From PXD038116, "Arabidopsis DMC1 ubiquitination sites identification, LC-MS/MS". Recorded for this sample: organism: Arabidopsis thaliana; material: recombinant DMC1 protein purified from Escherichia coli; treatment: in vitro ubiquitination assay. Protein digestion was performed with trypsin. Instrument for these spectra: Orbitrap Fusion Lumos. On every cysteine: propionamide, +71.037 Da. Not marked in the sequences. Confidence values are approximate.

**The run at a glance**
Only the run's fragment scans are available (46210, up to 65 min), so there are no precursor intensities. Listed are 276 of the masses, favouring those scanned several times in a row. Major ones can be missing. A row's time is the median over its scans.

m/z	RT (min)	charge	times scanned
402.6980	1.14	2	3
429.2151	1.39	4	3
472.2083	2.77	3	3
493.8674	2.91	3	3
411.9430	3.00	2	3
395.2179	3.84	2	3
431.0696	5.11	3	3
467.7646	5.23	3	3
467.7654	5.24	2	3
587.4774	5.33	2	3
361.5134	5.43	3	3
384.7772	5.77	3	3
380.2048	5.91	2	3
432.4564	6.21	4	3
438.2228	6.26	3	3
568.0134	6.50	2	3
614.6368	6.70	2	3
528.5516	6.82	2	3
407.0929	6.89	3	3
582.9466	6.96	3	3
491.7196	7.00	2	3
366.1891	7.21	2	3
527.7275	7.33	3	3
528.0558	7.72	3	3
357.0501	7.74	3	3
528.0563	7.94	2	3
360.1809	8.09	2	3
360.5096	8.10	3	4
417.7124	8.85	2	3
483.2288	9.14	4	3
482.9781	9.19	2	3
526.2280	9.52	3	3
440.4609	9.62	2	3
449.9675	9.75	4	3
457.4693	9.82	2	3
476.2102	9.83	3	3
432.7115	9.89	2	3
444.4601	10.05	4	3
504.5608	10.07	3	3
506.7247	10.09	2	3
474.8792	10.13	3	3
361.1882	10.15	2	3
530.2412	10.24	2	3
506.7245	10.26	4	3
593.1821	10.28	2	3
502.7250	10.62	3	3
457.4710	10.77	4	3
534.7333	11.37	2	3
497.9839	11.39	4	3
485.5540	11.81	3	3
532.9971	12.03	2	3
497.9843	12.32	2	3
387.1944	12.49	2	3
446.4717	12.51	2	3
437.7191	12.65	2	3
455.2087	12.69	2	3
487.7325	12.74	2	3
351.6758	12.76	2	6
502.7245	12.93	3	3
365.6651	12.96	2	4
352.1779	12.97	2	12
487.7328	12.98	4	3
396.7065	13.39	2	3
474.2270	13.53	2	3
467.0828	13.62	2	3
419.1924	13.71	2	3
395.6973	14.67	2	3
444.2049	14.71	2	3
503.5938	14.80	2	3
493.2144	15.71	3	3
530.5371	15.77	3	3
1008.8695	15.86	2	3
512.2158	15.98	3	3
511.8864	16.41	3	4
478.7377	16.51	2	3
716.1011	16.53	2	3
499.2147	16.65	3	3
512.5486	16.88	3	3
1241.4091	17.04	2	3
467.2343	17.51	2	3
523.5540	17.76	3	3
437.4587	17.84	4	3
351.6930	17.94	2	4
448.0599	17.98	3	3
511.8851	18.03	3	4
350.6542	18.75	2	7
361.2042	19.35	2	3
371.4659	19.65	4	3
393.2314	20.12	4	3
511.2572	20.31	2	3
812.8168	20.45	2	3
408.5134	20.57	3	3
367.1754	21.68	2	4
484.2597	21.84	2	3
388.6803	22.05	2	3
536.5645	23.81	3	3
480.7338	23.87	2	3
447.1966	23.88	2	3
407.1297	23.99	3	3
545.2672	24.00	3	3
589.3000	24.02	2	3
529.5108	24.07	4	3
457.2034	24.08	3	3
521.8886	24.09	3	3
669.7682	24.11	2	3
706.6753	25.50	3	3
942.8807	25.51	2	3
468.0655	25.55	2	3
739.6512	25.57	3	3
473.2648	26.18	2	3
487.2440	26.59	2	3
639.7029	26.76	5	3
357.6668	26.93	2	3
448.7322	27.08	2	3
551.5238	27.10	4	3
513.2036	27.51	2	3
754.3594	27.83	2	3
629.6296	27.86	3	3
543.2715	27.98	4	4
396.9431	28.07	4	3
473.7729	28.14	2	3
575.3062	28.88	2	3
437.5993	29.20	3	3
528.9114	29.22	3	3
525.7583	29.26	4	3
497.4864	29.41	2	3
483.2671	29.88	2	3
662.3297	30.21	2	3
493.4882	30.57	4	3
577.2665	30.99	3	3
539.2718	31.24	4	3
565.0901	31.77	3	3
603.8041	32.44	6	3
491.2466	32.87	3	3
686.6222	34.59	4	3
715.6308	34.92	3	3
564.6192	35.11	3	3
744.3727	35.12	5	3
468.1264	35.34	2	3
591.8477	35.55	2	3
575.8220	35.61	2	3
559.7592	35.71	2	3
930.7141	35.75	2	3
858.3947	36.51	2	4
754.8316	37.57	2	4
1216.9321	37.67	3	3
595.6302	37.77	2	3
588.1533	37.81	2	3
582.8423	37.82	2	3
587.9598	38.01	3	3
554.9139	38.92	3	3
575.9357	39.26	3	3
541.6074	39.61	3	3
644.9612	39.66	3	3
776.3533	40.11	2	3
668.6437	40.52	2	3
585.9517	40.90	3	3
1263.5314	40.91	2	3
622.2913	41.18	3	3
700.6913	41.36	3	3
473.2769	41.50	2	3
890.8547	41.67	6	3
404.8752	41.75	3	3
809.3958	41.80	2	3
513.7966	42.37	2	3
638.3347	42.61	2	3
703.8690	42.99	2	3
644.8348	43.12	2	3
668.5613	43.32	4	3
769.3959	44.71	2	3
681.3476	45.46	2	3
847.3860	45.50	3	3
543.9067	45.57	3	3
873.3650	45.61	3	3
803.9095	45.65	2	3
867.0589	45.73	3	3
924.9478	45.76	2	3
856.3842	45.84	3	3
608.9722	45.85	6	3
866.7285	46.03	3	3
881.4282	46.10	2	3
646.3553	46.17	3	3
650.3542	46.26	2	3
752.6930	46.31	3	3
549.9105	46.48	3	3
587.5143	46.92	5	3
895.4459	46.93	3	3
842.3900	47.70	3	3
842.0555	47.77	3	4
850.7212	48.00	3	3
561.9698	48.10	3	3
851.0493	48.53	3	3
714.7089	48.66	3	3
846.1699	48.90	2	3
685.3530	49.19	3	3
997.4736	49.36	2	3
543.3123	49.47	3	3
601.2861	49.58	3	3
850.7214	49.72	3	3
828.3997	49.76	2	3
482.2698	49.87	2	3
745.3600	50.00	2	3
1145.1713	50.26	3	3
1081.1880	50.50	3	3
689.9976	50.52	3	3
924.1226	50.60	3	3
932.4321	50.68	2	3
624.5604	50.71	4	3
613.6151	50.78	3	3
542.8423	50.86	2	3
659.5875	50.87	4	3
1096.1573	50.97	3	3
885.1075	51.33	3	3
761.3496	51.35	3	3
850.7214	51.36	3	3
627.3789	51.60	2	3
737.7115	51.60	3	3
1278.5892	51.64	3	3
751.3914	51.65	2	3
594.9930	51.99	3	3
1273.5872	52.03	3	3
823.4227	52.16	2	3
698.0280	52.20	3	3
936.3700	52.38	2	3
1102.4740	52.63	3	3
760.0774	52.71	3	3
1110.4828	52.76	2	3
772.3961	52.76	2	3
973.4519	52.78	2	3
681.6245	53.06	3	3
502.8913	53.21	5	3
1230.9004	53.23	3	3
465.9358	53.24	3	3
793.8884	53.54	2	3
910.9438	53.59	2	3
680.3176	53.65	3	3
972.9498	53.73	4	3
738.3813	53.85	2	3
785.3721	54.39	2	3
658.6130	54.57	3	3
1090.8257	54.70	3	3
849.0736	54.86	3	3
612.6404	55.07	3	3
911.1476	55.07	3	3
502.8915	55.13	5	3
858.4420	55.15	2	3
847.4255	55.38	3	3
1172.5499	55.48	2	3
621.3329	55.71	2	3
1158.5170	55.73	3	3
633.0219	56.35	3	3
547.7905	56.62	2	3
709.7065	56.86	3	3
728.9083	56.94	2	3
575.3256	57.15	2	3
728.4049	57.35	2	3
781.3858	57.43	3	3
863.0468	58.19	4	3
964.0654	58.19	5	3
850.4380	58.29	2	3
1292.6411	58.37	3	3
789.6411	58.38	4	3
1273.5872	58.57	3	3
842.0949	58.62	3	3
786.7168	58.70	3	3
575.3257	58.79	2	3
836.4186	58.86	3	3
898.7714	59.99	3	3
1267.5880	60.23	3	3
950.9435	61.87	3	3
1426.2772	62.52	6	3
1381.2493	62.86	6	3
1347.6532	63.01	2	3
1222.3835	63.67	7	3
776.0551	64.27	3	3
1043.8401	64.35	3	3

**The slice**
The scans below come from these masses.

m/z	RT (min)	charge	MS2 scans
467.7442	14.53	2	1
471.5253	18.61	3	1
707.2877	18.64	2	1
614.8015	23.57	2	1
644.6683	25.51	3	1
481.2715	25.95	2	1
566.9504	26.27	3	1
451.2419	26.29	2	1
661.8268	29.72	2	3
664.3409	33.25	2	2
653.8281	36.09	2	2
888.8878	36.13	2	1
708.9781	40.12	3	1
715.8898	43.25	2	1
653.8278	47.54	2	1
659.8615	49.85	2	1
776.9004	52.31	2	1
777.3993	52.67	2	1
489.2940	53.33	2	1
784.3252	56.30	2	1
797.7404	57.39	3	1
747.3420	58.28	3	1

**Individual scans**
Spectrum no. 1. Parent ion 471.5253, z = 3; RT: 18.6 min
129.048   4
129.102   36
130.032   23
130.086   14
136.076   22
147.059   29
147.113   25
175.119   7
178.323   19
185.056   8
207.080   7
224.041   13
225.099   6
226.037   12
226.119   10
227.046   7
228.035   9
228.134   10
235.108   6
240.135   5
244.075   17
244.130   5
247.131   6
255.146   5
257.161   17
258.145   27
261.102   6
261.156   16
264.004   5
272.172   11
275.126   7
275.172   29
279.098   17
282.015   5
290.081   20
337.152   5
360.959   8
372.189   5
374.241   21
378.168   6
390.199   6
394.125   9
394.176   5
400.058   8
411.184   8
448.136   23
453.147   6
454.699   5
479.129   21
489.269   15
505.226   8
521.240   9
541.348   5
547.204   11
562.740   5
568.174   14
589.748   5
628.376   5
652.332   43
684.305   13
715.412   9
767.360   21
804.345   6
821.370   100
Sequence: NCDTSHYMENK
How sure: 99%
Peak annotations: y1 147.113, y2 261.156, y3 390.199, y4 521.240, y5 684.305, y6 821.370, y6(2+) 411.184, y7(2+) 454.699, y8(2+) 505.226, y8(3+) 337.152, y9(2+) 562.740, y1-H2O 129.102, y1-NH3 130.086, y2-NH3 244.130, y3-H2O 372.189, y6-NH3 804.345, a2 261.102, immonium Y 136.076

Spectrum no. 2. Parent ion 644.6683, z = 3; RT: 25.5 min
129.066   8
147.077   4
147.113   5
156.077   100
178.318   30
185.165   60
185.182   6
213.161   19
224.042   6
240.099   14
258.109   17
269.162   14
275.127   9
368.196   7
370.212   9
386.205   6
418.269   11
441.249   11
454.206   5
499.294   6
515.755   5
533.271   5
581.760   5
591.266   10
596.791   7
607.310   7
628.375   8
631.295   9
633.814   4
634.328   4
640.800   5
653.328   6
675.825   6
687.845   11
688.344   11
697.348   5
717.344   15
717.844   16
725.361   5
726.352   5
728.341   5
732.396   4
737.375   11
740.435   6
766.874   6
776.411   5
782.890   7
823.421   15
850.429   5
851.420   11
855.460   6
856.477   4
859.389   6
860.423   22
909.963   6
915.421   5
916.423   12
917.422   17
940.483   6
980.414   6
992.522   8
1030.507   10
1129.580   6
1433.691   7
Sequence: IVSTQHHHHDLSVATLH
How sure: 99%
Peak annotations: y1 156.077, y2 269.162, y3 370.212, y4 441.249, y7 740.435, y8 855.460, y9 992.522, y10 1129.580, y15(2+) 860.423, y16(2+) 909.963, b2 213.161, b8 940.483, b10(2+) 596.791, b11(2+) 653.328, y15-H2O(2+) 851.420, b12-H2O(2+) 687.845, b13-H2O(2+) 737.375, b15-H2O(2+) 823.421, a2 185.165, internal-HH 275.127, internal-STQH 454.206, b12-H2O(2+) iso1 688.344

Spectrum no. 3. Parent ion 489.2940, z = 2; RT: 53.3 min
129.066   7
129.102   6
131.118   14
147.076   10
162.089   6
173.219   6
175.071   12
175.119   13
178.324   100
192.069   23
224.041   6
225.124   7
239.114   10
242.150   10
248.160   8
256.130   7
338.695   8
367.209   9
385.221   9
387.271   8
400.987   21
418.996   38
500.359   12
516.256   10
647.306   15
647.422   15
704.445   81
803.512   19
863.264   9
Sequence: SSVGFLIVR
How sure: 99%
Peak annotations: y1 175.119, y3 387.271, y4 500.359, y5 647.422, y6 704.445, y7 803.512, b2 175.071, b3-H2O 256.130, a2 147.076

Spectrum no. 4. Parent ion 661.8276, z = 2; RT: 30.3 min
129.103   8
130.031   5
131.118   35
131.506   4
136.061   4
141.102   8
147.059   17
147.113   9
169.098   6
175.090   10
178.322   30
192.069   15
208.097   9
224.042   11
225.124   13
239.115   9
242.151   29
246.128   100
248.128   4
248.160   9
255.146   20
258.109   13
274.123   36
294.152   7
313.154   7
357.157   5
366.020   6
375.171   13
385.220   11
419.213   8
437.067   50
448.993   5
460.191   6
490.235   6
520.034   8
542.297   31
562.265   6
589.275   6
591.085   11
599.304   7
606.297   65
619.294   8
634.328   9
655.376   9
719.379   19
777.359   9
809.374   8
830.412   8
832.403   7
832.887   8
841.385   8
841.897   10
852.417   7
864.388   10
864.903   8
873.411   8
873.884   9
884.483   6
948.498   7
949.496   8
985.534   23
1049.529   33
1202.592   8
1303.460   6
Sequence: CVTTQLPTNM[Oxidation]K
How sure: 99%
Peak annotations: y1 147.113, y2 294.152, y5 606.297, y6 719.379, y8 948.498, y9 1049.529, b2 274.123, b3 375.171, y1-H2O 129.103, y5-CH4SO 542.297, y5-NH3 589.275, y6-CH4SO 655.376, y7-NH3 830.412, y8-CH4SO 884.483, y9-CH4SO 985.534, b3-H2O 357.157, a1 147.059, a2 246.128, internal-PTN 313.154, internal-PTNM[Oxidation] 460.191, y8 iso1 949.496

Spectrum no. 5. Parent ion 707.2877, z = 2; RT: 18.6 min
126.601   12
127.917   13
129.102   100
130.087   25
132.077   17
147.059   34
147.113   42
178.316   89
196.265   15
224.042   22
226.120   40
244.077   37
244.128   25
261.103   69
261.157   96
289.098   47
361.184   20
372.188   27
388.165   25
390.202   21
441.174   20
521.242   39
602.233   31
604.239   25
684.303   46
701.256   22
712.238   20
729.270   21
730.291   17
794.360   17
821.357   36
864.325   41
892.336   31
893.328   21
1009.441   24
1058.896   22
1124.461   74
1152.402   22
Sequence: NCDTSHYMENK picked at isotope +1
How sure: 99%
Peak annotations: y1 147.113, y2 261.157, y3 390.202, y4 521.242, y5 684.303, y6 821.357, y8 1009.441, y9 1124.461, b2 289.098, b6 729.270, b7 892.336, b9 1152.402, y1-H2O 129.102, y1-NH3 130.087, y2-NH3 244.128, y3-H2O 372.188, b6-NH3 712.238, a2 261.103, internal-SHY 388.165, internal-DTSH 441.174

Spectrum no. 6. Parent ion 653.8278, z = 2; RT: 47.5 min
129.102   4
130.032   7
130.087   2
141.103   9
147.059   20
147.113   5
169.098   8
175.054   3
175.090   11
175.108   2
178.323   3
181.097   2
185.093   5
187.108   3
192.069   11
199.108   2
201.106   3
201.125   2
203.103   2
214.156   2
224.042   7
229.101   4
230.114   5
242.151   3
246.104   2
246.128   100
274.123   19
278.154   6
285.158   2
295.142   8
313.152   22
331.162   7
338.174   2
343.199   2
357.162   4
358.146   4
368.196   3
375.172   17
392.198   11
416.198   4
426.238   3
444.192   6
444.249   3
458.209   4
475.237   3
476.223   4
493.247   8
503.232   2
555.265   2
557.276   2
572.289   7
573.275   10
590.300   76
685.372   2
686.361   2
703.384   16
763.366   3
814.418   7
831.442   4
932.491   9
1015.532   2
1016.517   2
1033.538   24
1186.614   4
Against scan 4, this peptide measures about 16.00 Da lighter. Recurring here: scan 4's b2, b3 and y1. Moved by the same mass: that scan's y2 to 278.154, y5 to 590.300, y6 to 703.384, y8 to 932.491, y9 to 1033.538.
Sequence: CVTTQLPTNMK
How sure: 99%
Peak annotations: y1 147.113, y2 278.154, y3 392.198, y4 493.247, y5 590.300, y6 703.384, y7 831.442, y8 932.491, y9 1033.538, b2 274.123, b3 375.172, b4 476.223, b7 814.418, y1-H2O 129.102, y1-NH3 130.087, y4-H2O 475.237, y5-H2O 572.289, y5-NH3 573.275, y6-H2O 685.372, y6-NH3 686.361, y9-H2O 1015.532, y9-NH3 1016.517, b3-H2O 357.162, b4-H2O 458.209, a1 147.059, a2 246.128, internal-TT-CO 175.108, internal-PT-H2O 181.097, internal-TT-H2O 185.093, internal-PT 199.108, internal-VT 201.125, internal-TT 203.103, internal-QL-CO 214.156, internal-TQ 230.114, internal-QL 242.151, internal-PTN-H2O 295.142, internal-PTN 313.152, internal-TTQ 331.162, internal-TQL 343.199, internal-LPTN 426.238, internal-PTNM 444.192, internal-TTQL 444.249

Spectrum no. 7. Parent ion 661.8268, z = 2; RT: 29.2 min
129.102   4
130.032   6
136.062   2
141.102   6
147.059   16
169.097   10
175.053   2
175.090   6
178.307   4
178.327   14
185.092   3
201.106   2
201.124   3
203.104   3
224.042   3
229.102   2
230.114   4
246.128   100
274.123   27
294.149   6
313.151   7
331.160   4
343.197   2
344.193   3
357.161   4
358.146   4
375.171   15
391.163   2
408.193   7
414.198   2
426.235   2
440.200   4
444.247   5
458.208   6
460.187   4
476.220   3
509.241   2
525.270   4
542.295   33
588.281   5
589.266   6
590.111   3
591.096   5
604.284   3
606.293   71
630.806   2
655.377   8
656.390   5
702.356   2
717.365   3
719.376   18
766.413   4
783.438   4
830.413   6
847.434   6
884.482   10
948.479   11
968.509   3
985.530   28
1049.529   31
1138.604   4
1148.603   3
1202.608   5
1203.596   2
The same precursor as scan 4. The peaks in common include scan 4's b2, b3, y2, y5, y6, y8 and y9.
Sequence: CVTTQLPTNM[Oxidation]K
How sure: 99%
Peak annotations: y2 294.149, y3 408.193, y4 509.241, y5 606.293, y6 719.376, y7 847.434, y8 948.479, y9 1049.529, y9(2+) 525.270, y10 1148.603, b2 274.123, b3 375.171, b4 476.220, b5 604.284, b6 717.365, y1-H2O 129.102, y3-CH4SO 344.193, y3-NH3 391.163, y5-CH4SO 542.295, y5-H2O 588.281, y5-NH3 589.266, y6-CH4SO 655.377, y6-NH3 702.356, y7-CH4SO 783.438, y7-NH3 830.413, y8-CH4SO 884.482, y9-CH4SO 985.530, b3-H2O 357.161, b4-H2O 458.208, a1 147.059, a2 246.128, internal-TT-H2O 185.092, internal-VT 201.124, internal-TT 203.104, internal-TQ 230.114, internal-PTN 313.151, internal-TTQ 331.160, internal-TQL 343.197, internal-LPTN 426.235, internal-TTQL 444.247, internal-PTNM[Oxidation] 460.187

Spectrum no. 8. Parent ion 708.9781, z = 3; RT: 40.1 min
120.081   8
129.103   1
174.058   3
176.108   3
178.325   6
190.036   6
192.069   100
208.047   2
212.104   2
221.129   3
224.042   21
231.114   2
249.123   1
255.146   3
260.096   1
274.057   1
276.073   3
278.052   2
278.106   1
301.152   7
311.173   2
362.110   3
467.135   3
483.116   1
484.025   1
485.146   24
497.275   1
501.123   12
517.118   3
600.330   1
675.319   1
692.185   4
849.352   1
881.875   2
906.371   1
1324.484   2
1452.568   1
Sequence: FTNPNVKDECGCGESFHV
How sure: 90%
Peak annotations: y2 255.146, y7 849.352, y8 906.371, y11 1324.484, y12 1452.568, y15(2+) 881.875, b2 249.123, b2-H2O 231.114, a2 221.129, immonium F 120.081

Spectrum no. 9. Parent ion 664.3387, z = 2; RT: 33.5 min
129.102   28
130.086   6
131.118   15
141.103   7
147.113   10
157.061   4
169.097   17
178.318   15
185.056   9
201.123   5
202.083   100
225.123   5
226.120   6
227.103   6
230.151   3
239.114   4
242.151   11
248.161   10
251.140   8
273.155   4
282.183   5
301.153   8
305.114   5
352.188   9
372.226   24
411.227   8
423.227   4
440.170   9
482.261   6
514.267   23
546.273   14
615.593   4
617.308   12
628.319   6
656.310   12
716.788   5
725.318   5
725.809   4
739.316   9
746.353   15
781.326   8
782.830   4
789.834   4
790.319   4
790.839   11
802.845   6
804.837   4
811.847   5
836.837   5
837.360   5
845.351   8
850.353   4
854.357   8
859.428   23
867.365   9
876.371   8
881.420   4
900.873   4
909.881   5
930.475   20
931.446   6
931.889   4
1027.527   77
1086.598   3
Sequence: SNVPALEACPQK
How sure: 99%
Peak annotations: y1 147.113, y3 372.226, y4 546.273, y5 617.308, y6 746.353, y7 859.428, y8 930.475, y9 1027.527, y9(2+) 514.267, b2 202.083, b3 301.153, y1-H2O 129.102, y1-NH3 130.086, b2-NH3 185.056, a3 273.155, internal-PA-CO 141.103, internal-PA 169.097, internal-PQ 226.120, internal-PAL 282.183, internal-PALE 411.227, internal-PALEA 482.261, internal-PALEAC 656.310

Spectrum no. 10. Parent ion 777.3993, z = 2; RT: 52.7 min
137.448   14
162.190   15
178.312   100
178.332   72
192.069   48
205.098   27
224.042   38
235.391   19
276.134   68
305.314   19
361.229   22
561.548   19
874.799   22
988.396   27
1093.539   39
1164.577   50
Sequence: FGAIAGCMVTEGVVK picked at isotope +1
How sure: 90%
Peak annotations: y10 1093.539, y11 1164.577, b2 205.098, b3 276.134

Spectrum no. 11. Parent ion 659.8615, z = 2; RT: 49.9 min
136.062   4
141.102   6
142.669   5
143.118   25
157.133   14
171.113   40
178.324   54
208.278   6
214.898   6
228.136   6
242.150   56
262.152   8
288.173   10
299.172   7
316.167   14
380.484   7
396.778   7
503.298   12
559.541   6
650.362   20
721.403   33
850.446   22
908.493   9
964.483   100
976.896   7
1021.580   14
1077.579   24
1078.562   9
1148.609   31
Sequence: AVAINEAFQISR
How sure: 99%
Peak annotations: y2 262.152, y4 503.298, y5 650.362, y6 721.403, y7 850.446, y8 964.483, y9 1077.579, y10 1148.609, b2 171.113, b3 242.150, a2 143.118, internal-IN 228.136, internal-AIN 299.172

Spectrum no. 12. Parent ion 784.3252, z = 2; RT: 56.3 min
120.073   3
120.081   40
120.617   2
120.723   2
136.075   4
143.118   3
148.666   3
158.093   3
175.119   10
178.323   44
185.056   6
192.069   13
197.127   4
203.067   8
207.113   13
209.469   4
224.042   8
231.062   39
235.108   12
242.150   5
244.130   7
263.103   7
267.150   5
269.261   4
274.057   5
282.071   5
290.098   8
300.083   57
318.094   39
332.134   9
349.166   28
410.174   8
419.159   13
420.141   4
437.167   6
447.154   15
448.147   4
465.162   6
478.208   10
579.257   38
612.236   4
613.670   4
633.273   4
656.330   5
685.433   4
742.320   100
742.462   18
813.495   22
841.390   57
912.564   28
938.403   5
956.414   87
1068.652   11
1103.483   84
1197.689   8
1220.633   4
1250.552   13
Sequence: DDSFFDVYTECR
How sure: 99%
Peak annotations: y1 175.119, y2 349.166, y3 478.208, y4 579.257, y5 742.320, y6 841.390, y7 956.414, y8 1103.483, y9 1250.552, b2 231.062, b3 318.094, b4 465.162, b5 612.236, y1-NH3 158.093, y7-H2O 938.403, b3-H2O 300.083, b4-H2O 447.154, a2 203.067, a3 290.098, a4 437.167, internal-SF-CO 207.113, internal-SF 235.108, internal-FD 263.103, internal-FFD 410.174, immonium F 120.081, immonium Y 136.075

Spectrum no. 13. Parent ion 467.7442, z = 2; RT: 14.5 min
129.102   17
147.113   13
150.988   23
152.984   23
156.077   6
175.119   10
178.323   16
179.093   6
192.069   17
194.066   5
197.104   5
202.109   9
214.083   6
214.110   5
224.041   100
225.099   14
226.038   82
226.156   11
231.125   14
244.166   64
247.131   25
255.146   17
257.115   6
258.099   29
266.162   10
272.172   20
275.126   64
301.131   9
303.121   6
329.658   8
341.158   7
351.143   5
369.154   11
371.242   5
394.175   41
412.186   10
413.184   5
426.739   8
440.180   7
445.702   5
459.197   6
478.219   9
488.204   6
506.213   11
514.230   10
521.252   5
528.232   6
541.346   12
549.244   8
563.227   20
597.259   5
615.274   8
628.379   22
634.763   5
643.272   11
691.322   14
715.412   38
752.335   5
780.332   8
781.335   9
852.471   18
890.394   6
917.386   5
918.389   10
Sequence: KHYFDPK
How sure: 85%
Peak annotations: y1 147.113, y2 244.166, b2 266.162, b5 691.322, y1-H2O 129.102, y2-H2O 226.156

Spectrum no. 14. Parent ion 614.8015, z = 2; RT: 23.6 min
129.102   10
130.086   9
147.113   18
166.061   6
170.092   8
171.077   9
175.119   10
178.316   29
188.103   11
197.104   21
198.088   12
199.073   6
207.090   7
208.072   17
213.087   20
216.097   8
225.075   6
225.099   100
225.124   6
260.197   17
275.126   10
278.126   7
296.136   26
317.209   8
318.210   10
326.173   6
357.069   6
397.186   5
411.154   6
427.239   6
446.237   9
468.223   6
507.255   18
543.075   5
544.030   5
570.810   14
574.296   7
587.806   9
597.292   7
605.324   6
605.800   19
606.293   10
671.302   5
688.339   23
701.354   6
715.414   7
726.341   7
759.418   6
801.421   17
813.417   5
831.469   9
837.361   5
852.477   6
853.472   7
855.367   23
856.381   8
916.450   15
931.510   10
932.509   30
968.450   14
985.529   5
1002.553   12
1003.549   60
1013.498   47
Sequence: QSPDINQGVDR
How sure: 99%
Peak annotations: y1 175.119, y4 446.237, y5 574.296, y6 688.339, y7 801.421, y8 916.450, y9 1013.498, y9(2+) 507.255, b2 216.097, b2-H2O 198.088, b2-NH3 199.073, b4-NH3 411.154, a2 188.103, prec-H2O(2+) 605.800, prec-NH3(2+) 606.293, internal-PDI 326.173
Looks chimeric with: SHATAQEEILK, charge 2, m/z 613.82; its peaks: y1 147.113, b2 225.099, y2 260.197, b3 296.136, b4 397.186, b5 468.223, y8 931.510, y9 1002.553

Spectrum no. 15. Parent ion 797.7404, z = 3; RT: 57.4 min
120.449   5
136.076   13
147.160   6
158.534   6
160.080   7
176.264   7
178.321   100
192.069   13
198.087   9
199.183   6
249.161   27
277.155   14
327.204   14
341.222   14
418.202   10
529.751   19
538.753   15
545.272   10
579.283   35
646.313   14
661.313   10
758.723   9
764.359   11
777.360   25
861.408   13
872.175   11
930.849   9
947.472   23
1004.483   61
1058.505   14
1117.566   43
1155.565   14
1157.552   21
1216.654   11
Sequence: VPPHSIEAEQSVLGGLMLDNER
How sure: 45%
Next best: VPPHSLEAEQSVLGGLMLDNER (prob. 45%)
These differ only by I and L, which have the same mass.
Peak annotations for the first candidate: y3 418.202, y5 646.313, y6 777.360, y8 947.472, y9 1004.483, y10 1117.566, y11 1216.654, b11-H2O 1157.552, b11-H2O(2+) 579.283, internal-VLGG 327.204

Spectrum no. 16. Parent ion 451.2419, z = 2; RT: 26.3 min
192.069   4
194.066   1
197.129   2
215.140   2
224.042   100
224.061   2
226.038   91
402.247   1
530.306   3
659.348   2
Sequence: ELEGALNR
How sure: 90%
Peak annotations: y3 402.247, y5 530.306, y6 659.348, a2 215.140

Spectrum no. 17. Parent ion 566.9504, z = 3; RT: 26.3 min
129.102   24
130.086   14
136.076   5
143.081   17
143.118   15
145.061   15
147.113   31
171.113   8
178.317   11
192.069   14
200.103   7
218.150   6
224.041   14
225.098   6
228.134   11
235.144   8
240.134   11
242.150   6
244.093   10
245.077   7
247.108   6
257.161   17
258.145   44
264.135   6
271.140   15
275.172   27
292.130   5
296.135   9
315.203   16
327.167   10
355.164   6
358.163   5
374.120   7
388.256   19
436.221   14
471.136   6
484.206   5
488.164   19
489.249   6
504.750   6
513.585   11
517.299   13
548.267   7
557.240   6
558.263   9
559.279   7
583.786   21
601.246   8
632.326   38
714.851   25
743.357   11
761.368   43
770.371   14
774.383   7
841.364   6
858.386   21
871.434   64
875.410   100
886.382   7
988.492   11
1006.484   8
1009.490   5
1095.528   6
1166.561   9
Sequence: AAQYVASHPGEVCPAK
How sure: 99%
Peak annotations: y1 147.113, y2 218.150, y3 315.203, y4 489.249, y7 774.383, y8 871.434, y8(2+) 436.221, y9(2+) 504.750, y10 1095.528, y10(2+) 548.267, y11 1166.561, y11(2+) 583.786, y13(2+) 714.851, b2 143.081, b3 271.140, y1-H2O 129.102, y1-NH3 130.086, y14-NH3(2+) 770.371, internal-VAS-H2O 240.134, internal-VAS 258.145, internal-ASH 296.135, internal-PGEVC 557.240, immonium Y 136.076

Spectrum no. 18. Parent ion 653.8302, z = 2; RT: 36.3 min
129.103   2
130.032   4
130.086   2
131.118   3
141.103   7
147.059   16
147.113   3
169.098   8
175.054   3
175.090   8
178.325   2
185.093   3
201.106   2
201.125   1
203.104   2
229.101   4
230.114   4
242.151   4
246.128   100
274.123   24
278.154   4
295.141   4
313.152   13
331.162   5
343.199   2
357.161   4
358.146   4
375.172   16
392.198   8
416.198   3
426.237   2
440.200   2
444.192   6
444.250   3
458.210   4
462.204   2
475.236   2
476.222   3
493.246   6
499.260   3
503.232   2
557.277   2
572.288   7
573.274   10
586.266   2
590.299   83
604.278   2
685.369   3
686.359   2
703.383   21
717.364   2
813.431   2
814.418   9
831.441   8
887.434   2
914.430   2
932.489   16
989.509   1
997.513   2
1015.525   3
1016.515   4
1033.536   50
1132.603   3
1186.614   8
The same precursor as scan 6, but 11 min earlier. Recurring here: scan 6's y2, y3, y4, y5, y6, y7, y8 and y9.
Sequence: CVTTQLPTNMK
How sure: 99%
Peak annotations: y1 147.113, y2 278.154, y3 392.198, y4 493.246, y5 590.299, y6 703.383, y7 831.441, y8 932.489, y9 1033.536, y10 1132.603, b2 274.123, b3 375.172, b4 476.222, b5 604.278, b6 717.364, b7 814.418, y1-H2O 129.103, y1-NH3 130.086, y4-H2O 475.236, y5-H2O 572.288, y5-NH3 573.274, y6-H2O 685.369, y6-NH3 686.359, y7-H2O 813.431, y9-H2O 1015.525, y9-NH3 1016.515, b3-H2O 357.161, b4-H2O 458.210, b5-H2O 586.266, a1 147.059, a2 246.128, internal-TT-H2O 185.093, internal-VT 201.125, internal-TT 203.104, internal-TQ 230.114, internal-QL 242.151, internal-PTN-H2O 295.141, internal-PTN 313.152, internal-TTQ 331.162, internal-TQL 343.199, internal-LPTN 426.237, internal-PTNM 444.192, internal-TTQL 444.250

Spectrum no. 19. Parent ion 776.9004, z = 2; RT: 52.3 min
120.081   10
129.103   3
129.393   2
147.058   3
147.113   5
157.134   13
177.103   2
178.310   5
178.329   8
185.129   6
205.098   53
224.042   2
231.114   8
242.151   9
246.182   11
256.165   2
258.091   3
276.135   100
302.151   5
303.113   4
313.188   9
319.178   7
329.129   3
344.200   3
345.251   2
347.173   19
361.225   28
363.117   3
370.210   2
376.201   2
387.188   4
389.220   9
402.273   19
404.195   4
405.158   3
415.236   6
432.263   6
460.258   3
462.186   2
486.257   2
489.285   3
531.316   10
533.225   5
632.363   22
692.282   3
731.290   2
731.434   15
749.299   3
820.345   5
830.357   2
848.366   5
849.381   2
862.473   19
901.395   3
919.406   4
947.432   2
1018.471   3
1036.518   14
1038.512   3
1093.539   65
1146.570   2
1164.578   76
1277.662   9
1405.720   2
Sequence: FGAIAGCMVTEGVVK
How sure: 99%
Peak annotations: y1 147.113, y2 246.182, y3 345.251, y4 402.273, y5 531.316, y6 632.363, y7 731.434, y8 862.473, y9 1036.518, y10 1093.539, y11 1164.578, y12 1277.662, y14 1405.720, b2 205.098, b3 276.135, b4 389.220, b5 460.258, y1-H2O 129.103, y11-H2O 1146.570, a2 177.103, a4 361.225, a5 432.263, internal-AI-CO 157.134, internal-AI 185.129, internal-GAI 242.151, internal-AIA 256.165, internal-AGC 303.113, internal-GAIA 313.188, internal-GCM 363.117, internal-VTEG 387.188, internal-GCMV 462.186, immonium F 120.081

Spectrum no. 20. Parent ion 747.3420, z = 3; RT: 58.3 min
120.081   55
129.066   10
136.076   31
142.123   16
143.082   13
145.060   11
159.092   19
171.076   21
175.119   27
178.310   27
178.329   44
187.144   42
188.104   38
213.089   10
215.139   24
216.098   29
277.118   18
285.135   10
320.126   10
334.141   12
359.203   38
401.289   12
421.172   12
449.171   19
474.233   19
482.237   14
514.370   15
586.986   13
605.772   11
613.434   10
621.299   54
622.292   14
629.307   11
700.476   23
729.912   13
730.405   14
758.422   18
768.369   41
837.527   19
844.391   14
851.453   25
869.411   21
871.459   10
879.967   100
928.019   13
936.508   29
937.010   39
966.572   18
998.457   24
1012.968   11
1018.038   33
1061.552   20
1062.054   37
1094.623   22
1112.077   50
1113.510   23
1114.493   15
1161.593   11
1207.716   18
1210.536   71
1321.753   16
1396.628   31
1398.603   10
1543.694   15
Sequence: NTGTSVHFWPDETFFDSPR
How sure: 99%
Peak annotations: y1 175.119, y3 359.203, y4 474.233, y5 621.299, y6 768.369, y7 869.411, y8 998.457, y10 1210.536, y10(2+) 605.772, y11 1396.628, y12 1543.694, y17(2+) 1012.968, b2 216.098, b8 844.391, a2 188.104, immonium F 120.081, immonium W 159.092

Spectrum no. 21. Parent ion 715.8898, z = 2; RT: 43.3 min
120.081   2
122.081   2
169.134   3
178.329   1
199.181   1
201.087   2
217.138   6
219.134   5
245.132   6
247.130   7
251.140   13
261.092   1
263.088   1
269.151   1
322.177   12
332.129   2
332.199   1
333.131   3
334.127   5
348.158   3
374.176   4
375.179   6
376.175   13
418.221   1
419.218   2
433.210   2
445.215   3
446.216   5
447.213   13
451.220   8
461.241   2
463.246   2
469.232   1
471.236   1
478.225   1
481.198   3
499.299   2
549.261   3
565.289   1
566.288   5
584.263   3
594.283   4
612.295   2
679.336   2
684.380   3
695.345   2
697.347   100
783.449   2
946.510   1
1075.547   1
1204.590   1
Sequence: LLEEYVGQPQVR
How sure: 90%
Peak annotations: y4 499.299, y6 684.380, y7 783.449, y8 946.510, y9 1075.547, y10 1204.590, y10-NH3(2+) 594.283, a2 199.181

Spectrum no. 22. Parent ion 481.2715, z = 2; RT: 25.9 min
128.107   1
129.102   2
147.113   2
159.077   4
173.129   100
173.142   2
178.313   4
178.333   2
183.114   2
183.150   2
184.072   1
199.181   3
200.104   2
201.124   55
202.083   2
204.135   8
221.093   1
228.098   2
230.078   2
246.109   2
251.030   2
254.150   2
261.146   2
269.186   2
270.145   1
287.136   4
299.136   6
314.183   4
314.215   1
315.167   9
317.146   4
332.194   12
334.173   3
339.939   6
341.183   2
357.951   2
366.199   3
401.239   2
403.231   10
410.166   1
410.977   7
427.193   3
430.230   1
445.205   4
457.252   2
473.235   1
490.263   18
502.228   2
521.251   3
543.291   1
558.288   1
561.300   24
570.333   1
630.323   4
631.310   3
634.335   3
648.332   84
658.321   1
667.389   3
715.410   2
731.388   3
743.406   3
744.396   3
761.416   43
Sequence: SLISASAQGK
How sure: 99%
Peak annotations: y1 147.113, y2 204.135, y3 332.194, y4 403.231, y5 490.263, y6 561.300, y7 648.332, y8 761.416, b2 201.124, b4 401.239, y1-H2O 129.102, y3-H2O 314.183, y3-NH3 315.167, y5-NH3 473.235, y6-H2O 543.291, y7-H2O 630.323, y7-NH3 631.310, y8-H2O 743.406, y8-NH3 744.396, b2-H2O 183.114, a2 173.129, internal-SA 159.077, internal-AQ 200.104, internal-SAS-H2O 228.098, internal-SAS 246.109, internal-SAQ 287.136, internal-SASA 317.146

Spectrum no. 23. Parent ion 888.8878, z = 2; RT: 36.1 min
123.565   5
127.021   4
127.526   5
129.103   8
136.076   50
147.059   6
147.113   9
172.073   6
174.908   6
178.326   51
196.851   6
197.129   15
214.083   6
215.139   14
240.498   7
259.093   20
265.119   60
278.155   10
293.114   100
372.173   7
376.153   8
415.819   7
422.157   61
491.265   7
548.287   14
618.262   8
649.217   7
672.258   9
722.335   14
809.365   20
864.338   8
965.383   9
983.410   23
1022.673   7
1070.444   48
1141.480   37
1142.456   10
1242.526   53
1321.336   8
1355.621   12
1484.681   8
Sequence: YEEITASCSCGNVMK
How sure: 99%
Peak annotations: y1 147.113, y2 278.155, y4 491.265, y5 548.287, y6 722.335, y7 809.365, y8 983.410, y9 1070.444, y10 1141.480, y11 1242.526, y12 1355.621, b2 293.114, b3 422.157, y1-H2O 129.103, a2 265.119, internal-GN 172.073, internal-IT-H2O 197.129, internal-IT 215.139, internal-EE 259.093, immonium Y 136.076

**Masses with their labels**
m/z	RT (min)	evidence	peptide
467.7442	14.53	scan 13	KHYFDPK
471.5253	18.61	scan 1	NCDTSHYMENK
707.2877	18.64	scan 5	NCDTSHYMENK picked at isotope +1
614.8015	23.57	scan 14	QSPDINQGVDR
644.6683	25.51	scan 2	IVSTQHHHHDLSVATLH
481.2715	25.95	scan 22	SLISASAQGK
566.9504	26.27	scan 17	AAQYVASHPGEVCPAK
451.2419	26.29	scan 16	ELEGALNR
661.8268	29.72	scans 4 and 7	CVTTQLPTNM[Oxidation]K
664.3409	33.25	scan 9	SNVPALEACPQK
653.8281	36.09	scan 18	CVTTQLPTNMK
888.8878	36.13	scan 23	YEEITASCSCGNVMK
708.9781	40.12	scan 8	FTNPNVKDECGCGESFHV
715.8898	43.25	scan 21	LLEEYVGQPQVR
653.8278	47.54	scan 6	CVTTQLPTNMK
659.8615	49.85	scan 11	AVAINEAFQISR
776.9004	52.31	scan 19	FGAIAGCMVTEGVVK
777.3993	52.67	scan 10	FGAIAGCMVTEGVVK picked at isotope +1
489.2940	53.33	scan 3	SSVGFLIVR
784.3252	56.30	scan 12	DDSFFDVYTECR
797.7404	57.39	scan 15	VPPHSIEAEQSVLGGLMLDNER (I or L uncertain)
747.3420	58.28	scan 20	NTGTSVHFWPDETFFDSPR